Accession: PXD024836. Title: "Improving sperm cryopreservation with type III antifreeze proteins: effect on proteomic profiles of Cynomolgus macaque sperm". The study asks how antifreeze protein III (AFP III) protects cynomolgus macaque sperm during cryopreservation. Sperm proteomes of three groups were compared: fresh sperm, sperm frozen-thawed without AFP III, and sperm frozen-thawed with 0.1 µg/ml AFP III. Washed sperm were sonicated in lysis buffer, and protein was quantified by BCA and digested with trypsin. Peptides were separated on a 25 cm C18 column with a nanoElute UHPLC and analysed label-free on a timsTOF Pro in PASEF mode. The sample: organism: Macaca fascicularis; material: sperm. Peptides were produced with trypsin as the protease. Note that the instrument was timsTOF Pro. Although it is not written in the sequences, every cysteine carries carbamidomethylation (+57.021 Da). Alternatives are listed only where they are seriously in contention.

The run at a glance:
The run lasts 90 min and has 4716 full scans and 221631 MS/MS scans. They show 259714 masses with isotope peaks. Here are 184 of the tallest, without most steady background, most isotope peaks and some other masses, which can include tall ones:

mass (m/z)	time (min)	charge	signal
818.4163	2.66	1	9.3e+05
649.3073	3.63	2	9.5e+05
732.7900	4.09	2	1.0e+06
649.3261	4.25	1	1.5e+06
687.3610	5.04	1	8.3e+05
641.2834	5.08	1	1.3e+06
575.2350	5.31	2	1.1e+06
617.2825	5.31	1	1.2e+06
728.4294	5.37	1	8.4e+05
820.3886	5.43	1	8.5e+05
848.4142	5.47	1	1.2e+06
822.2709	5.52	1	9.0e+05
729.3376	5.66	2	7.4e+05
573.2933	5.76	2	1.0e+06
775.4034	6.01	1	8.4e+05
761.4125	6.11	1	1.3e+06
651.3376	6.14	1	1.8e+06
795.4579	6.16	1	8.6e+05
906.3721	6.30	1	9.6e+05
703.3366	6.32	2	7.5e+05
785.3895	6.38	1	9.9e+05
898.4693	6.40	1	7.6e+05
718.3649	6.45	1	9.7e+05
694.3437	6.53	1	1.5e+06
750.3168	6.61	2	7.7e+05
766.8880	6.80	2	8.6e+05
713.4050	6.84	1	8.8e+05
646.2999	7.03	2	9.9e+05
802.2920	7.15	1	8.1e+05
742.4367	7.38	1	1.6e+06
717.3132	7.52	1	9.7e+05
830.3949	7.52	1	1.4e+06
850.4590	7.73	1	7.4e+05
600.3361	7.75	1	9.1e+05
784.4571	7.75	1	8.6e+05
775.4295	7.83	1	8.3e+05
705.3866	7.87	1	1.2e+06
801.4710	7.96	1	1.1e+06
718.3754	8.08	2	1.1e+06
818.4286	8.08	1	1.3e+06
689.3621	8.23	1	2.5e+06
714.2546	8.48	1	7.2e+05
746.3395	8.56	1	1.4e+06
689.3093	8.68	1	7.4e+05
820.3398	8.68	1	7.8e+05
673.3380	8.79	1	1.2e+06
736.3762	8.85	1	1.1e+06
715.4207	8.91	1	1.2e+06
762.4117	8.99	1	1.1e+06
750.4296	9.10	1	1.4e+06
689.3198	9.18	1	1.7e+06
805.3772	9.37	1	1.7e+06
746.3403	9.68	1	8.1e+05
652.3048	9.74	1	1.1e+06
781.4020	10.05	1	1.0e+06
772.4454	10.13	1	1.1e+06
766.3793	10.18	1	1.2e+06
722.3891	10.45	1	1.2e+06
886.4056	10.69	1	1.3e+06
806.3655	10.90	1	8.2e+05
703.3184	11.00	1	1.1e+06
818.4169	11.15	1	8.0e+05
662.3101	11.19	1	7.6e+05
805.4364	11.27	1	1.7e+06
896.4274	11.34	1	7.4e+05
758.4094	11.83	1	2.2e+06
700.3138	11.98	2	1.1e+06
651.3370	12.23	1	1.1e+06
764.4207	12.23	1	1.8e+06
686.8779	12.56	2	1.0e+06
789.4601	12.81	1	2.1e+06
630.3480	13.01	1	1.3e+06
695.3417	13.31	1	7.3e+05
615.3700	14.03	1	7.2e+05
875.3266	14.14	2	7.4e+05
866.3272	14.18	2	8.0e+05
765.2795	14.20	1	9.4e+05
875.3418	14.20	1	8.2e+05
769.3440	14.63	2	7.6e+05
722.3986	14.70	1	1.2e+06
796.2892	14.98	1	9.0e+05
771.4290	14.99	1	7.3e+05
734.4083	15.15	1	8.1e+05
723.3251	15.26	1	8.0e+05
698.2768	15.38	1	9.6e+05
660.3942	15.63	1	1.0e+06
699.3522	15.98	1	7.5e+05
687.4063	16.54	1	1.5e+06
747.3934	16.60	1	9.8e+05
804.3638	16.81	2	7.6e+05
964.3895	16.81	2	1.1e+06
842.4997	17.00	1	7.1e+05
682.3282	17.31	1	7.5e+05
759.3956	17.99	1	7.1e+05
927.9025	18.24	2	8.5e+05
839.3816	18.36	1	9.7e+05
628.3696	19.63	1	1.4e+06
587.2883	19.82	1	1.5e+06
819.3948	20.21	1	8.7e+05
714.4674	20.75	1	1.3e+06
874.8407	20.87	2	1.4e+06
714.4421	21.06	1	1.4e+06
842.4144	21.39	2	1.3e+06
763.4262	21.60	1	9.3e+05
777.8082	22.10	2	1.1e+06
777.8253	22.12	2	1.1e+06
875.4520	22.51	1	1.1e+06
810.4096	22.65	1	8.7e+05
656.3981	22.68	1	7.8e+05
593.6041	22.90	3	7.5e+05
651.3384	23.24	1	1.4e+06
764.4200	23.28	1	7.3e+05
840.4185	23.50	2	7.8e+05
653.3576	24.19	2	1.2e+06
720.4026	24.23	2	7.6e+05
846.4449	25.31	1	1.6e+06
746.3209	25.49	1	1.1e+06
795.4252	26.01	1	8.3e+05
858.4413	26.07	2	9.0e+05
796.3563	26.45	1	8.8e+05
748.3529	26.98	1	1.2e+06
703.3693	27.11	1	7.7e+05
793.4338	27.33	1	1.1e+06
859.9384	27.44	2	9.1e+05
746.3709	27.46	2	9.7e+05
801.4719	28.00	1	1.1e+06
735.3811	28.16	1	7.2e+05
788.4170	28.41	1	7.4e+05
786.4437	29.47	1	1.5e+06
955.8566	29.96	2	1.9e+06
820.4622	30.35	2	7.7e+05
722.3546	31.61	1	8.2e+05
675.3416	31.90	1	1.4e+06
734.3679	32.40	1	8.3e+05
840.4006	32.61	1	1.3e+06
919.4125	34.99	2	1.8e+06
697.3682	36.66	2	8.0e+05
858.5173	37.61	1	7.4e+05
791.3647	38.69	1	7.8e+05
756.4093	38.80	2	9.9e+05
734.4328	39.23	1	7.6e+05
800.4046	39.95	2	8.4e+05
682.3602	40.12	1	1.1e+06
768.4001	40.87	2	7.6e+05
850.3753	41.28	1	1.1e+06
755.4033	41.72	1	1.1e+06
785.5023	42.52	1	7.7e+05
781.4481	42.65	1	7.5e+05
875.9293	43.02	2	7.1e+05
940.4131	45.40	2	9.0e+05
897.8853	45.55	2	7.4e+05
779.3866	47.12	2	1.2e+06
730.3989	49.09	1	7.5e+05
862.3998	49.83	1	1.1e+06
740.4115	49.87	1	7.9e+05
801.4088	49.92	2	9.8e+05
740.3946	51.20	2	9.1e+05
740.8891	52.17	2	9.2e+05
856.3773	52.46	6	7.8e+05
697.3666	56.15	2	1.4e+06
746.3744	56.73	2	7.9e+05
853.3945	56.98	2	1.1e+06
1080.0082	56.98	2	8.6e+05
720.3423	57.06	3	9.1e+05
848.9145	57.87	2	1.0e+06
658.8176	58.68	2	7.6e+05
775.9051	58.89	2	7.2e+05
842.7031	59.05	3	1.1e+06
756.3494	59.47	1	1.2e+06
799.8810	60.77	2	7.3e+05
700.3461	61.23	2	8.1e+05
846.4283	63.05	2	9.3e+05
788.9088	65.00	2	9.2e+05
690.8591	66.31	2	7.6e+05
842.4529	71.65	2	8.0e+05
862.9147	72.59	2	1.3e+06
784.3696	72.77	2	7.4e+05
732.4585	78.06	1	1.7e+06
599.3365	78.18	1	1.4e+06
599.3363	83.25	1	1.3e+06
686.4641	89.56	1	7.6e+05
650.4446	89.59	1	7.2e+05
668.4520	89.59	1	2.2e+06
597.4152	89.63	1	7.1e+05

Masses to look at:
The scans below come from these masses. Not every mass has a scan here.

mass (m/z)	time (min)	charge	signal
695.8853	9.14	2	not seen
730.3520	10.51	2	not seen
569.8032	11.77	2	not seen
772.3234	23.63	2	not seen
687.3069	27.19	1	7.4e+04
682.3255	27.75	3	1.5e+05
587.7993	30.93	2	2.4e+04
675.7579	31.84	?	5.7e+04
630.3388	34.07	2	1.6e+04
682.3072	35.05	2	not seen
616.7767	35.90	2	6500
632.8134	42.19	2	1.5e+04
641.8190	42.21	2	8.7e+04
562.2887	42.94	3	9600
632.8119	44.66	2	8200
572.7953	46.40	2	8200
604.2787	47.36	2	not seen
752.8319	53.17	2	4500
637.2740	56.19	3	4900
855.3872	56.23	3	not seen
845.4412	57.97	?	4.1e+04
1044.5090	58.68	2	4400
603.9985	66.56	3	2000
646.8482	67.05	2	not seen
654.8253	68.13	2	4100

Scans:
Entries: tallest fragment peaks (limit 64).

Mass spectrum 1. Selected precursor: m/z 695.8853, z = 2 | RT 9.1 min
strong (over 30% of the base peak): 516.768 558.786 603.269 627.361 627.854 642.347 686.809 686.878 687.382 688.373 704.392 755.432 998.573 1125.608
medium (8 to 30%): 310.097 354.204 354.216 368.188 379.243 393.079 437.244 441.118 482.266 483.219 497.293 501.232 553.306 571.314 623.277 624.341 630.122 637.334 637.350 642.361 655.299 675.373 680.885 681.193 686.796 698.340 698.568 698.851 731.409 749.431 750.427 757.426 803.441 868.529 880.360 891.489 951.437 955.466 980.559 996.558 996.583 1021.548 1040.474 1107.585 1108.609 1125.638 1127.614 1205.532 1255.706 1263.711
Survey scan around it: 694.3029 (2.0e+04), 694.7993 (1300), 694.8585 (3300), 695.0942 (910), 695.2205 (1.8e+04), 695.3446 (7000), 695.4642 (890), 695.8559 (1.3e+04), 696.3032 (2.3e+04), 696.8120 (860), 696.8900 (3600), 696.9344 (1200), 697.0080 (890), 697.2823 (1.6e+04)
Possible identities:
#1 HKEQLLAAEPVR (prob. 0.99)
What each peak is:
ion	m/z
prec-NH3 2+	687.38
y11 2+	627.36
y7	755.43
prec-H2O 2+	686.88
b6-H2O	731.41
b8	891.49
b8-H2O 2+	437.24
y5	571.31
y10	1125.64
y8	868.53
y5-H2O	553.31
b6	749.43
b7-NH3	803.44
y10-NH3	1108.61
y6	642.36
y3-NH3	354.22
y6-H2O	624.34
y9	996.58
y4-H2O	482.27

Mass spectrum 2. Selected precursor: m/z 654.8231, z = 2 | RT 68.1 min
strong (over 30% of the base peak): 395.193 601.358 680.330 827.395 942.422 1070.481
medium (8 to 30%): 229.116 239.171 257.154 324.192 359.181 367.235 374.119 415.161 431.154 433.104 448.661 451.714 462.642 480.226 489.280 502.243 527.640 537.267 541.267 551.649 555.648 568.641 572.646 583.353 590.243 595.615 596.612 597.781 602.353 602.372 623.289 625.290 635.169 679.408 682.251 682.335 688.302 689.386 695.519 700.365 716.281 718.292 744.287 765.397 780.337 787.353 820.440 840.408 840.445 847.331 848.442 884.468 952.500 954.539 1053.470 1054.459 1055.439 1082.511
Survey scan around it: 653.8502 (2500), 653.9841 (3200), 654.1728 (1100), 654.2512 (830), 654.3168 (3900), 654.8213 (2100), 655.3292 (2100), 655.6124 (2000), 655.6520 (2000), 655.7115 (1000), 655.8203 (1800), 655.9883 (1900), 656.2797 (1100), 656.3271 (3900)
Possible identities:
#1 (+26.02)-VLQDFGLDGYR (prob. 0.35)
#2 anything else (prob. 0.65)
What each peak is:
ion	m/z
y9	1070.48
y7	827.40
y8	942.42
y6	680.33
b3	367.24
b2	239.17

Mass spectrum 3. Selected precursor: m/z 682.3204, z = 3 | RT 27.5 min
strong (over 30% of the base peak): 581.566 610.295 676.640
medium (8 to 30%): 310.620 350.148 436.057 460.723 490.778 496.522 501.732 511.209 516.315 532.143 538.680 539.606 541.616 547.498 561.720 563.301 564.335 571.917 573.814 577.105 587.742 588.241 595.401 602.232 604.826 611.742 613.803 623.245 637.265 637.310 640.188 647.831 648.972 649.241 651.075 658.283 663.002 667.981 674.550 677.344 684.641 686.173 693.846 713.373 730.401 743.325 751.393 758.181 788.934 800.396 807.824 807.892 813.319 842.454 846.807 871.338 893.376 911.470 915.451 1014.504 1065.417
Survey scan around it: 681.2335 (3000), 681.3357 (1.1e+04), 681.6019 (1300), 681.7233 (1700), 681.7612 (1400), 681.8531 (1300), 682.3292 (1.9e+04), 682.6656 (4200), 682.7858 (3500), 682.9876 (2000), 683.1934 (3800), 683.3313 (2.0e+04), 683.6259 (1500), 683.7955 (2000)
Possible identities: unassigned

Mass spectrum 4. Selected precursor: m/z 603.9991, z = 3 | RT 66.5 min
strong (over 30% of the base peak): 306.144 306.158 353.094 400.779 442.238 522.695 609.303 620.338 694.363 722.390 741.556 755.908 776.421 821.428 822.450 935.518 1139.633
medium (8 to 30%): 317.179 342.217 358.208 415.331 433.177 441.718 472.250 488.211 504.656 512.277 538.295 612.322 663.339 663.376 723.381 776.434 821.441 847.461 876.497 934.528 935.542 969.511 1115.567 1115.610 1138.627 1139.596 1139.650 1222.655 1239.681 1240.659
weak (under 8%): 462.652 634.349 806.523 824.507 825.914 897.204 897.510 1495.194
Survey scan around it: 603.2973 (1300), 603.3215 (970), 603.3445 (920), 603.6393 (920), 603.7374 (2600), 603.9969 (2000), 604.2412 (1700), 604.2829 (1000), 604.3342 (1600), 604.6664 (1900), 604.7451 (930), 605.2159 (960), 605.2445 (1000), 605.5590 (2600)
Possible identities:
#1 AAAPLFTGFLVLHAEPR (prob. 0.90)
What each peak is:
ion	m/z
y5	609.30
y11 2+	620.34
y6	722.39
FTG internal	306.14
y4	472.25
y8	934.53
PLF internal	358.21
y11-NH3	1222.66
y7	821.44
y10	1138.63
y11	1239.68

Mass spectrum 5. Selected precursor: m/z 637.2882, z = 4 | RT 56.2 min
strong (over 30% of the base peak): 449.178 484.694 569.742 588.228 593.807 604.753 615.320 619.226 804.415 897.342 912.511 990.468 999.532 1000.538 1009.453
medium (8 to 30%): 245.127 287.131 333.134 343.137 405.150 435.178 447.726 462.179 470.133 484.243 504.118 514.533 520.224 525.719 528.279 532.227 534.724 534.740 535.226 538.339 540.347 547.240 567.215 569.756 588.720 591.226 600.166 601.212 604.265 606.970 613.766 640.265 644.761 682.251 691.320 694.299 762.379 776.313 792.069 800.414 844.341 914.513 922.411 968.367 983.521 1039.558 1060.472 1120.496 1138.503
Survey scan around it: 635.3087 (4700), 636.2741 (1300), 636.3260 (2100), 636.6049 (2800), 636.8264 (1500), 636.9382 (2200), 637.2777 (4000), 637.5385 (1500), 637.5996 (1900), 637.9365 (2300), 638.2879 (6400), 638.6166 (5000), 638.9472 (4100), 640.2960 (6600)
Possible identities:
#1 QT(-18.01)MSHDSQAVASALQSCFSHLMK (prob. 0.15)
#2 QTMS(-18.01)HDSQAVASALQSCFSHLMK (prob. 0.15)
#3 anything else (prob. 0.70)
What each peak is under the best match:
ion	m/z
b9 2+	484.69
y8	1009.45
b8 2+	449.18
b8	897.34
b12-NH3 2+	604.75
y18 2+	990.47
y5	615.32
b11 2+	569.76
y6	762.38
y7	922.41
SQA internal	287.13
b9	968.37
b11	1138.50
b10-NH3 2+	525.72
b6	682.25
b13-NH3 2+	640.27
b3	343.14
b12-H2O 2+	604.27
b11-H2O	1120.50

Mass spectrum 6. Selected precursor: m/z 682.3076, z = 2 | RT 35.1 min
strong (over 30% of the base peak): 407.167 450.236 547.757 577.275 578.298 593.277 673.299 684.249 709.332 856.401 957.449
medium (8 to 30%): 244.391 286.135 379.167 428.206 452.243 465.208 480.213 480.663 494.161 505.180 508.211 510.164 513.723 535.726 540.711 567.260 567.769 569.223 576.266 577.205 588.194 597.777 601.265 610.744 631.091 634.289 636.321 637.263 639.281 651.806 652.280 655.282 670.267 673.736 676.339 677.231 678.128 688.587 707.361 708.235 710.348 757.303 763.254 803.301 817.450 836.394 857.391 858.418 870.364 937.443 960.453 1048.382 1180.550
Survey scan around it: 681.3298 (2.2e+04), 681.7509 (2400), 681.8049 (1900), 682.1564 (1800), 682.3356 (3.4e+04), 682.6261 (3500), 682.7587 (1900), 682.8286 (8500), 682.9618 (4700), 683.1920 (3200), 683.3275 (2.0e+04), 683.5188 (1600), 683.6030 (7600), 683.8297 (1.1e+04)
Possible identities:
#1 PDGHTFMQAGFR (prob. 0.99)
What each peak is:
ion	m/z
prec-H2O 2+	673.30
y8	957.45
y7	856.40
y6	709.33
y5	578.30
y9 2+	547.76
y4	450.24
b4	407.17
y10 2+	576.27
b6	655.28
b5	508.21
a4	379.17
a5	480.21
y10-H2O 2+	567.26
b6-H2O	637.26

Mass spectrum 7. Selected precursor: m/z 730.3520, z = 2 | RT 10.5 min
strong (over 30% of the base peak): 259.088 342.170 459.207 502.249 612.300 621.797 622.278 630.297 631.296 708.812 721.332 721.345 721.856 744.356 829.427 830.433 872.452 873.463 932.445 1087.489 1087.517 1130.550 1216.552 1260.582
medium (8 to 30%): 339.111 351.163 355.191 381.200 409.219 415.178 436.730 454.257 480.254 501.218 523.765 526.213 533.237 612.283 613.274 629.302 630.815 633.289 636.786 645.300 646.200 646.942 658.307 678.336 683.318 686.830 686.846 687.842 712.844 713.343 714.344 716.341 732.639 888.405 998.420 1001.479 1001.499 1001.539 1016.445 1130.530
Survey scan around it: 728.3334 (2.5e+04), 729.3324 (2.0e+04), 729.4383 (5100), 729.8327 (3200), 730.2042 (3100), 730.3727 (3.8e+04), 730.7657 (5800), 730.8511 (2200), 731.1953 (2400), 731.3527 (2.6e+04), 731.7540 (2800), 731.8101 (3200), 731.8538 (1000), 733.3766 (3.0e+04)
Possible identities:
#1 SLEEEKIEEEPK (prob. 0.99)
What each peak is:
ion	m/z
y5	631.30
b10	1216.55
prec-H2O 2+	721.35
y10 2+	630.30
y9	1130.55
prec-NH3 2+	721.86
y4	502.25
b4	459.21
y10-NH3 2+	621.80
b9	1087.52
b7	829.43
y3-H2O	355.19
b6	716.34
LEEE internal	501.22
y5-H2O	613.27
y8	1001.50
y11 2+	686.85
y11-NH3 2+	678.34

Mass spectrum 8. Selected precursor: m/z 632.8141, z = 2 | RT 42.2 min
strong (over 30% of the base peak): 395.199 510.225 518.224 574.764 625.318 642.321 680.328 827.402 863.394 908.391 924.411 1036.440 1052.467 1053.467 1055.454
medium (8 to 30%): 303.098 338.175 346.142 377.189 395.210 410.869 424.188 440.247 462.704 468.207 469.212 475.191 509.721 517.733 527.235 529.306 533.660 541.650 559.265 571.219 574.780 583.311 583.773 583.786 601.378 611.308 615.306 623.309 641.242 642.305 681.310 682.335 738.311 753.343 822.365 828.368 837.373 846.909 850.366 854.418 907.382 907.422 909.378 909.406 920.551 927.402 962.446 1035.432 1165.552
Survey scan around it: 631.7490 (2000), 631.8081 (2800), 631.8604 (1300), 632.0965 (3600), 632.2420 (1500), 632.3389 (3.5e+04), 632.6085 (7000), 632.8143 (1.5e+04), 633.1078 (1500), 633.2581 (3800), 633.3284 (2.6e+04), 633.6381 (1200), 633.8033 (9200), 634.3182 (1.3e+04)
Possible identities:
#1 VLQD(-18.01)FGLDGYR (prob. 0.90)
What each peak is:
ion	m/z
y8	924.41
y9 M+1	1053.47
y9	1052.47
y4	510.23
y9-NH3 2+	518.22
y7	827.40
y6	680.33
y3	395.20
y10-NH3 2+	574.76
b6	642.32
y5	623.31
y10	1165.55
y2	338.18
y8-NH3	907.38
y9-H2O 2+	517.73
y3-H2O	377.19
y9-NH3	1035.43

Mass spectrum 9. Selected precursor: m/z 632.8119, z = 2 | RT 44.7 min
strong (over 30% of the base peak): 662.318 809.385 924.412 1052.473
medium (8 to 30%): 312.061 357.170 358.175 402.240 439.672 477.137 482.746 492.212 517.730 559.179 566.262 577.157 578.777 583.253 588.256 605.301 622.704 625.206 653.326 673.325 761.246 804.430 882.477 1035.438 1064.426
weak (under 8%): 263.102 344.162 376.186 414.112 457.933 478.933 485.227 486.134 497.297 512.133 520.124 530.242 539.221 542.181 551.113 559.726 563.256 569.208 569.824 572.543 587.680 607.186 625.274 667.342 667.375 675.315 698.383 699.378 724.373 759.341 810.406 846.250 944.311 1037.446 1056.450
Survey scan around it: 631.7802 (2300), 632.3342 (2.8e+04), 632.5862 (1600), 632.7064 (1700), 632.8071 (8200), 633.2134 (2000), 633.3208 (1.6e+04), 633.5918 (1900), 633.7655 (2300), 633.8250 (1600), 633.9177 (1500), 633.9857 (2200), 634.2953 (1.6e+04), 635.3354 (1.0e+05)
Possible identities:
#1 VLQDFGLD(-18.01)GYR (prob. 0.85)
#2 anything else (prob. 0.15)
What each peak is:
ion	m/z
y6	662.32
y7	809.39
y8	924.41
y9	1052.47
y9-H2O 2+	517.73
y4	492.21
y9-NH3	1035.44
y5	605.30
LQD internal	357.17
DF internal	263.10

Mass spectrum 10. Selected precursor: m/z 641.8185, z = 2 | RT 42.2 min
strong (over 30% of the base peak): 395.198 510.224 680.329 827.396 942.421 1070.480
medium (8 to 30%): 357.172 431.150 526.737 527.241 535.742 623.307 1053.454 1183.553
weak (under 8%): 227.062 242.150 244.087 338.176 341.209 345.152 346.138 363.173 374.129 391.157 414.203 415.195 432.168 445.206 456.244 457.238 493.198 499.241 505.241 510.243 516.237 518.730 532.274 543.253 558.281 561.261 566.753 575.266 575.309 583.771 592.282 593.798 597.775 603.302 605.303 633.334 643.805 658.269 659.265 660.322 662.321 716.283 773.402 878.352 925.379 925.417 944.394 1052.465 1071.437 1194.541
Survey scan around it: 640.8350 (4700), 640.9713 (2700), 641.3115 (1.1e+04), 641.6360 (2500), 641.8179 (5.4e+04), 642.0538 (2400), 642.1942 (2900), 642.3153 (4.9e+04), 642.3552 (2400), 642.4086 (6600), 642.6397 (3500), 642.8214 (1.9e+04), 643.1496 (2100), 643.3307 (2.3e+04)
Against scan 8, this peptide measures about 18.01 Da heavier. Shared peaks include scan 8's y2, y3, y4, y5, y6 and y7. Shifted by that mass: scan 8's b6 to 660.32, y8 to 942.42, y9 to 1070.48, y10 to 1183.55.
Possible identities:
#1 VLQDFGLDGYR (prob. 0.99)
What each peak is:
ion	m/z
y8	942.42
y6	680.33
y9	1070.48
y7	827.40
y3	395.20
y4	510.22
y9-NH3	1053.45
y9-H2O 2+ M+1	527.24
y9-H2O 2+	526.74
y5	623.31
y9 2+	535.74
LQD internal	357.17
y10	1183.55
a5	575.31
y4-NH3	493.20
QDF internal	391.16
y9-H2O	1052.47
b3	341.21
y10-NH3 2+	583.77
y10 2+	592.28
b6	660.32
y6-H2O	662.32
b4	456.24
y2	338.18
b7	773.40
y8-NH3	925.38
y5-H2O	605.30
y7 2+	414.20
b5	603.30

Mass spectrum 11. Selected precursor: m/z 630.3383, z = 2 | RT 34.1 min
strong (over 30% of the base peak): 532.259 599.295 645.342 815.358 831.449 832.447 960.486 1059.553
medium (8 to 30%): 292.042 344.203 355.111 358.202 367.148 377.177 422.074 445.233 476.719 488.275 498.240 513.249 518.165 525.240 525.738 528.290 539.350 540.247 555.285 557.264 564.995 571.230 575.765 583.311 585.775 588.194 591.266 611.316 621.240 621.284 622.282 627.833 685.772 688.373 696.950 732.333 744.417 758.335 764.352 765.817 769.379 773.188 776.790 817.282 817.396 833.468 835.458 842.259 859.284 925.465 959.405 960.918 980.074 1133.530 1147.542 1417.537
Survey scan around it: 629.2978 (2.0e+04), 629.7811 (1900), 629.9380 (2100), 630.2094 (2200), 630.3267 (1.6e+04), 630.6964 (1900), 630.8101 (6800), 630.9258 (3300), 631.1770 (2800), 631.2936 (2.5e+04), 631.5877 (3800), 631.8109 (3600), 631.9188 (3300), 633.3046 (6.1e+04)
Possible identities:
#1 SLVESVLSSPNK (prob. 0.99)
What each peak is:
ion	m/z
y9	960.49
y6	645.34
y10	1059.55
y5	532.26
y8	831.45
y4	445.23
y7	744.42
b5-H2O	498.24
y3	358.20

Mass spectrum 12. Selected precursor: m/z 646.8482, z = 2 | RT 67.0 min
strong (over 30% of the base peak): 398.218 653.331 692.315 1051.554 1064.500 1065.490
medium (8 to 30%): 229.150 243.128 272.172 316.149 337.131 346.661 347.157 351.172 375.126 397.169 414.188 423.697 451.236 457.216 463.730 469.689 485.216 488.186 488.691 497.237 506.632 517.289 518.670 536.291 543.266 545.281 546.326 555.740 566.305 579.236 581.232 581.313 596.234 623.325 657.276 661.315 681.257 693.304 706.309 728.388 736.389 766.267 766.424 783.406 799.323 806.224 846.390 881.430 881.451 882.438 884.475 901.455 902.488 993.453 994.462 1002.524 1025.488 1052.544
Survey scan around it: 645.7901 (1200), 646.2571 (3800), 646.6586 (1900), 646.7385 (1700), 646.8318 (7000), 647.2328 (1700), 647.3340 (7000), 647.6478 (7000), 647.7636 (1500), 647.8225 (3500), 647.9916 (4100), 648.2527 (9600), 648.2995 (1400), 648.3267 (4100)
Possible identities:
#1 LQGLDLSFFPR (prob. 0.90)
What each peak is:
ion	m/z
y9	1051.55
y6	766.42
y2	272.17
y7	881.45
y4	566.31

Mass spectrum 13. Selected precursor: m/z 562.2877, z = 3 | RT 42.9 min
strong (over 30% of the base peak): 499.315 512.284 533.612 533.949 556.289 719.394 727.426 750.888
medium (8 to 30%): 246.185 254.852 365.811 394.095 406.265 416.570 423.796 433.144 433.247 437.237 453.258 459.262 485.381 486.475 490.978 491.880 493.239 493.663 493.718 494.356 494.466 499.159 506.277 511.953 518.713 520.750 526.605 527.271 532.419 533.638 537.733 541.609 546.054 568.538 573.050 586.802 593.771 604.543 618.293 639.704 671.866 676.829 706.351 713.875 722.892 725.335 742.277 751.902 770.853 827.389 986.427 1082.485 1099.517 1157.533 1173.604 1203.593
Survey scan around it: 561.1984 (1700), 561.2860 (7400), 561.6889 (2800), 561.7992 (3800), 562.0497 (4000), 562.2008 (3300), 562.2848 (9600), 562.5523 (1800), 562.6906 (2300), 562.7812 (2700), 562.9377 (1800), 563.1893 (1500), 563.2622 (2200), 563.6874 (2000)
Possible identities:
#1 SPGTAM(+15.99)IFHDIPGVVK (prob. 0.90)
What each peak is:
ion	m/z
y14 2+	750.89
y5	499.32
y7	727.43
prec-H2O 3+	556.29
y9 2+	506.28
y12 2+	671.87
b11 2+	593.77
y13-NH3 2+	713.88
y2	246.19

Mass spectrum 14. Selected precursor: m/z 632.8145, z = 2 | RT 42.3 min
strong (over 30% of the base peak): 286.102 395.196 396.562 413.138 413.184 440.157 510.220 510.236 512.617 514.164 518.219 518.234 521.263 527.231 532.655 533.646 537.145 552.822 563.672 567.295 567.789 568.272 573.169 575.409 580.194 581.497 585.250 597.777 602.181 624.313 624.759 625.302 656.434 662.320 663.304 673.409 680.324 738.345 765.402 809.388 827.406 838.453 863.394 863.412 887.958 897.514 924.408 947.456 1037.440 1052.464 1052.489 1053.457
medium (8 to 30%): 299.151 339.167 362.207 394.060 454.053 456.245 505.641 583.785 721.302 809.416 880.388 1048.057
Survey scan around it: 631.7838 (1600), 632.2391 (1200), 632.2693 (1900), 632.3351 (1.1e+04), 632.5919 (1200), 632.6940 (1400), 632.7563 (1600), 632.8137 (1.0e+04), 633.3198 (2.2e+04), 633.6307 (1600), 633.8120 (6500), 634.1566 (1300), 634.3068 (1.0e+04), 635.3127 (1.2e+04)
Possible identities: none found

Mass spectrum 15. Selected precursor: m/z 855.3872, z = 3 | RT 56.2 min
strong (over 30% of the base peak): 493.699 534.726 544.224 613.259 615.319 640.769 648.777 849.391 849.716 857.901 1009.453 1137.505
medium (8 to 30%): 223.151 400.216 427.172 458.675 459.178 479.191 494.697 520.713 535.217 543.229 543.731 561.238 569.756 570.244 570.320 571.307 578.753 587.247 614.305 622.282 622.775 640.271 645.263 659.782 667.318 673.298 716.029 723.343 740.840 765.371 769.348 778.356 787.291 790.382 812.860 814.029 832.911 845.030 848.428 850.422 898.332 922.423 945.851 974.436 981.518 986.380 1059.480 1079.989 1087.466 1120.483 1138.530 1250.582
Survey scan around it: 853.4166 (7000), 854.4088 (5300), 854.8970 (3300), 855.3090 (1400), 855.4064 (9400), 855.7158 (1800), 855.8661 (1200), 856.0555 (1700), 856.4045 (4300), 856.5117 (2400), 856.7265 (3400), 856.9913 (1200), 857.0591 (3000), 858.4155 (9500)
Possible identities:
#1 QTMSHDSQAVASALQSCFSHLMK (prob. 0.99)
What each peak is:
ion	m/z
y8	1009.45
b12-H2O 2+	613.26
b9 2+	493.70
prec-NH3 3+	849.72
y9	1137.51
b13-H2O 2+	648.78
b10-NH3 2+	534.73
prec-H2O 3+	849.39
y5	615.32
y10	1250.58
SALQ internal	400.22
y7	922.42
b11 2+	578.75
b7	787.29
b8-NH3	898.33
b16-H2O 2+	812.86
b9	986.38
b11-NH3 2+	570.24
y9-NH3	1120.48
b15 2+	778.36
b10 2+ M+1	543.73
b11-H2O 2+	569.76
b15-H2O 2+	769.35
b20 2+	1087.47
b10 2+	543.23

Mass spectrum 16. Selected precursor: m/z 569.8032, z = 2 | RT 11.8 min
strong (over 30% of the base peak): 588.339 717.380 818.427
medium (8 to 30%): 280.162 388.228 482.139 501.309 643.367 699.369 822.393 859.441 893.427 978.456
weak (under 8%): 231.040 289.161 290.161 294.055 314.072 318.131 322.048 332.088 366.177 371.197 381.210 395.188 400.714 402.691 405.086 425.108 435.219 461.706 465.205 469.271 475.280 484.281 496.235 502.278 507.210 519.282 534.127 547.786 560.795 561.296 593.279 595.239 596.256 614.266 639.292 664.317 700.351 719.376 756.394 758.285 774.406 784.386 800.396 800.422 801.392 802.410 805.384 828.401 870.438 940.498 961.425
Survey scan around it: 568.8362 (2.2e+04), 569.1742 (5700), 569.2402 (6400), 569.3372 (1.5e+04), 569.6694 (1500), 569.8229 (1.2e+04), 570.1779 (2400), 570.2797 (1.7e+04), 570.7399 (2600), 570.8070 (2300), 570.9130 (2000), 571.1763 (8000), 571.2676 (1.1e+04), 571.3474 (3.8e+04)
Possible identities:
#1 T(-18.01)PVTDPATGAVK (prob. 0.45)
#2 anything else (prob. 0.55)
What each peak is:
ion	m/z
y9	859.44
y7	643.37
b10	893.43
b9	822.39
b3	280.16
b5	496.24
y10-H2O	940.50
b7	664.32
y11-H2O 2+	519.28
prec-NH3 2+	561.30
prec-H2O 2+	560.80
y5	475.28
b4	381.21
b6	593.28

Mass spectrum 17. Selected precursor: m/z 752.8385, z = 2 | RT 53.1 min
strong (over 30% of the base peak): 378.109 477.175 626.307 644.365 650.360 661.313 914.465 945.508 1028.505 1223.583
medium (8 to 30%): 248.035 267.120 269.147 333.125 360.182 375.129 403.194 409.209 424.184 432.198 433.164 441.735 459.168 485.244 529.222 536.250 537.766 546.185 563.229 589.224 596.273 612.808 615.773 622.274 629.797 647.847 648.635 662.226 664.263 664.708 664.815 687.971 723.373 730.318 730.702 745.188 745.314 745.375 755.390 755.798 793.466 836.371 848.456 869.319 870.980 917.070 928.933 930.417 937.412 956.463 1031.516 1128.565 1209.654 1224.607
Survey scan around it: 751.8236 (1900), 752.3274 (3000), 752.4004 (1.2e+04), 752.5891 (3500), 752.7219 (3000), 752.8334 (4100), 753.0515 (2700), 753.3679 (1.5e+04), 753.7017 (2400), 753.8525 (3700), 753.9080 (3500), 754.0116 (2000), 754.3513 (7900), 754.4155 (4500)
Possible identities:
#1 MDMVNYTIQSFR (prob. 0.60)
#2 anything else (prob. 0.40)
What each peak is:
ion	m/z
y8	1028.51
y5	650.36
y7	914.47
b4	477.18
b3	378.11
b4-H2O	459.17
y10 2+	629.80
y3	409.21

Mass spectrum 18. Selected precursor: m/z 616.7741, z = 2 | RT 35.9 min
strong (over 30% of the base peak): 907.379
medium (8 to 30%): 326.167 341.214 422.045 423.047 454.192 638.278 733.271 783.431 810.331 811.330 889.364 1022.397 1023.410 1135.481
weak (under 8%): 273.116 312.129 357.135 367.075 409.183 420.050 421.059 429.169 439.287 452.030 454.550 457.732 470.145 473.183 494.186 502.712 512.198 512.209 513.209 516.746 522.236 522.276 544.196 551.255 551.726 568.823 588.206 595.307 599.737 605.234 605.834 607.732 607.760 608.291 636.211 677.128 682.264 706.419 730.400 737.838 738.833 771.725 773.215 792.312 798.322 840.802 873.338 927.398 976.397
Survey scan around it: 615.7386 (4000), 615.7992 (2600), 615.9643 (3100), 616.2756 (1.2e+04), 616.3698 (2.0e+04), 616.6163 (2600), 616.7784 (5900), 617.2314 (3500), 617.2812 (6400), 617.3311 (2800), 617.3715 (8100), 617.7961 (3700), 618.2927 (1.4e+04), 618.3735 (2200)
Possible identities:
#1 PLDPGDSNFDR (prob. 0.99)
What each peak is:
ion	m/z
y8	907.38
y8 2+	454.19
b3	326.17
y9	1022.40
y5	638.28
y10	1135.48
y7 M+1	811.33
y7	810.33
y8-H2O	889.36
PGDS internal	357.14
y2-NH3	273.12
y4	551.26
prec-H2O 2+	607.76
y7-H2O	792.31

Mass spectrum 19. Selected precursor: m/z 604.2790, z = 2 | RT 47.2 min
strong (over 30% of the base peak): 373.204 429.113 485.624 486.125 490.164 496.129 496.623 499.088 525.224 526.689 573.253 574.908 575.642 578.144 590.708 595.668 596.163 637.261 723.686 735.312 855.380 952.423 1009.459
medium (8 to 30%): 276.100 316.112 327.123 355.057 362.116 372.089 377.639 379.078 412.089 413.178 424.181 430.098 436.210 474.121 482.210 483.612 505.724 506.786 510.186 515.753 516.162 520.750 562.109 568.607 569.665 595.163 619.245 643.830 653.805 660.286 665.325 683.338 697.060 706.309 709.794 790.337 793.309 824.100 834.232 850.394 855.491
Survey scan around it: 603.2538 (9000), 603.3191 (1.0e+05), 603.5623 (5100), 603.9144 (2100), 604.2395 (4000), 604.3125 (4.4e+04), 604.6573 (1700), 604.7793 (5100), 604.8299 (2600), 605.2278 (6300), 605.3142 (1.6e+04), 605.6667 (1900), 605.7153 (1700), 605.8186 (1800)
Possible identities:
#1 TPGPGDYFPEK (prob. 0.99)
What each peak is:
ion	m/z
y8	952.42
y3	373.20
b6	525.22
y7	855.38
y9	1009.46
y5	683.34
y5-H2O	665.33

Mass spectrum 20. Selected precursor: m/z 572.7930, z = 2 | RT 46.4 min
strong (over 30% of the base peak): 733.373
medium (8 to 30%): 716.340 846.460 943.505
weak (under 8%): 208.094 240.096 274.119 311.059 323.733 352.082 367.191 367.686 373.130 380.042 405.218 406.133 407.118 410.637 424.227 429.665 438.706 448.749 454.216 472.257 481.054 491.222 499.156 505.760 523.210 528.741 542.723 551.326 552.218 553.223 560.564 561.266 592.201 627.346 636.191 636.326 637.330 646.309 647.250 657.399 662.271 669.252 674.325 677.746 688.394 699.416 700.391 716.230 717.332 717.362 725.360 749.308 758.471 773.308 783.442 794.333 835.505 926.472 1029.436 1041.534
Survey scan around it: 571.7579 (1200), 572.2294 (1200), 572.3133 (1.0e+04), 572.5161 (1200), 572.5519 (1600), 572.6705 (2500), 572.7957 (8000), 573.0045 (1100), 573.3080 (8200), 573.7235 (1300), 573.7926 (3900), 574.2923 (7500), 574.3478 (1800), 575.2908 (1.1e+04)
Possible identities:
#1 NSPLPFQWR (prob. 0.99)
What each peak is:
ion	m/z
y5	733.37
y7	943.51
y5-NH3	716.34
y6	846.46
y5 2+	367.19
y7-NH3	926.47
y4	636.33
y7 2+	472.26

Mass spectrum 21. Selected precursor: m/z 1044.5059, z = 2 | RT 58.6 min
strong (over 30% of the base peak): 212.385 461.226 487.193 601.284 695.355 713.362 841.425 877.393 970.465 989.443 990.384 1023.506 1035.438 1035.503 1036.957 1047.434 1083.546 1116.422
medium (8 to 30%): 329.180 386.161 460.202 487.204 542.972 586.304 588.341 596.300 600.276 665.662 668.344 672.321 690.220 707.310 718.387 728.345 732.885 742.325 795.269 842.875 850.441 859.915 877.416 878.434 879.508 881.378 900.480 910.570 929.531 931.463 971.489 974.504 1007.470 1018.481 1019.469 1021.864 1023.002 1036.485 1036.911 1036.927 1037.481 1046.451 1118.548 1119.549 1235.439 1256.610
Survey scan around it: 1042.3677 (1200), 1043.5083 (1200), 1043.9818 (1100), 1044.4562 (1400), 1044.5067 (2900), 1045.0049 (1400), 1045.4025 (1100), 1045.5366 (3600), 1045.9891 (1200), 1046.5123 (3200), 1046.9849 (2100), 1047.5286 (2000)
Possible identities:
#1 CQQLAAYGILEKM(+15.99)YLDR (prob. 0.35)
#2 anything else (prob. 0.65)
What each peak is:
ion	m/z
prec-H2O 2+	1035.50
y6	841.43
b5	601.28
y7	970.47
y8	1083.55
y15 2+	900.48
b6	672.32
b10 M+1	1119.55
b10	1118.55

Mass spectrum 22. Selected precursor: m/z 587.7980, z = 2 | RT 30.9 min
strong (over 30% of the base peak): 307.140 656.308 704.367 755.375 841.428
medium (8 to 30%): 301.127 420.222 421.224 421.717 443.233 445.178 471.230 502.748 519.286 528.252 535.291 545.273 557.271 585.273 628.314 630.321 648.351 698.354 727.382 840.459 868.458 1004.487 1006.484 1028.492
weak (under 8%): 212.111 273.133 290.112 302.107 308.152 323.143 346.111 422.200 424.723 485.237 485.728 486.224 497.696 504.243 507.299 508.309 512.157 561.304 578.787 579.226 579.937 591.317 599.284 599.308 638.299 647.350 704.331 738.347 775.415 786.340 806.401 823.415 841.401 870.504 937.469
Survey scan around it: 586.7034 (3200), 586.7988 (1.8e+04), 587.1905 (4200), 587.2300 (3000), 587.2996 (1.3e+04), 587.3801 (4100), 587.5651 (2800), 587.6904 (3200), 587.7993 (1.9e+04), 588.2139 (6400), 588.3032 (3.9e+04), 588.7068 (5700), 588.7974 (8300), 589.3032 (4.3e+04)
Possible identities:
#1 GLYHGQVLCK (prob. 0.99)
What each peak is:
ion	m/z
y6	704.37
b7	755.38
y7	841.43
b6	656.31
y2	307.14
b8	868.46
y3	420.22
a8	840.46
a4	443.23
b5	528.25
a7	727.38
y8	1004.49
b4	471.23
YH internal	301.13
y8 2+	502.75
a6	628.31
y4	519.29
y5-NH3	630.32
b9	1028.49
HGQ internal	323.14
y5	647.35
b6-H2O	638.30
YH-CO internal	273.13
b7-NH3	738.35
y2-NH3	290.11

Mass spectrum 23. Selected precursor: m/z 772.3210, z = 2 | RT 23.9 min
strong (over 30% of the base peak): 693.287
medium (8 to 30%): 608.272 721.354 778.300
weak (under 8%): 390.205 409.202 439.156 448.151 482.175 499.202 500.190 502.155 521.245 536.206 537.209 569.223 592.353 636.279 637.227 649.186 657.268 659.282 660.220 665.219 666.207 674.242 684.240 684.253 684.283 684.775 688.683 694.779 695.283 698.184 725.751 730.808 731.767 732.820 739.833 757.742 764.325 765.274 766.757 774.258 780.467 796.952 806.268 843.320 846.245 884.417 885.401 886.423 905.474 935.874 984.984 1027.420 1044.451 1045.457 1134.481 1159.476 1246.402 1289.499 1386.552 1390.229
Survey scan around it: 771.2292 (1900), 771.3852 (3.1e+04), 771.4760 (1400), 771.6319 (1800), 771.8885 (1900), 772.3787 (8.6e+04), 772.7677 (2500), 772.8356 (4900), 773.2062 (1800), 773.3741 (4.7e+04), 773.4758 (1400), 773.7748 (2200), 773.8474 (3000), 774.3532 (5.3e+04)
Possible identities:
#1 SAPEDCYISMNTR (prob. 0.99)
What each peak is:
ion	m/z
y11 2+	693.29
y6	721.35
PEDCYI internal	778.30
y5	608.27
y9	1159.48
y7	884.42
PEDC internal	502.16
y11-NH3 2+	684.78
y11-H2O 2+	684.28
y4	521.25
y3	390.21
y8	1044.45
PEDCY internal	665.22
b5-H2O	482.18
y8-NH3	1027.42
b6	660.22
b5	500.19

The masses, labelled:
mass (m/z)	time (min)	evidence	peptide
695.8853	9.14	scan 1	HKEQLLAAEPVR
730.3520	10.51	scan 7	SLEEEKIEEEPK
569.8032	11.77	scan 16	T(-18.01)PVTDPATGAVK (only a guess)
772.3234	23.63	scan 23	SAPEDCYISMNTR
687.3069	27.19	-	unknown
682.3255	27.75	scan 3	unknown
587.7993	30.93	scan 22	GLYHGQVLCK
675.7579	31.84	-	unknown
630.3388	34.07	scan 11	SLVESVLSSPNK
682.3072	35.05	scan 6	PDGHTFMQAGFR
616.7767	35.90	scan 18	PLDPGDSNFDR
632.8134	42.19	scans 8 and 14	VLQD(-18.01)FGLDGYR
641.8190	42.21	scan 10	VLQDFGLDGYR
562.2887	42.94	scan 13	SPGTAM(+15.99)IFHDIPGVVK
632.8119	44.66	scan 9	VLQDFGLD(-18.01)GYR
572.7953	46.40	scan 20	NSPLPFQWR
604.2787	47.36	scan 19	TPGPGDYFPEK
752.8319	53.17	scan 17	MDMVNYTIQSFR (uncertain)
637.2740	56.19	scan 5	QT(-18.01)MSHDSQAVASALQSCFSHLMK (only a guess)
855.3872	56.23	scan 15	QTMSHDSQAVASALQSCFSHLMK
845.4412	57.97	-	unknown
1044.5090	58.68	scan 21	CQQLAAYGILEKM(+15.99)YLDR (only a guess)
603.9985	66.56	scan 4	AAAPLFTGFLVLHAEPR
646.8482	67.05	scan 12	LQGLDLSFFPR
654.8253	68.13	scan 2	(+26.02)-VLQDFGLDGYR (only a guess)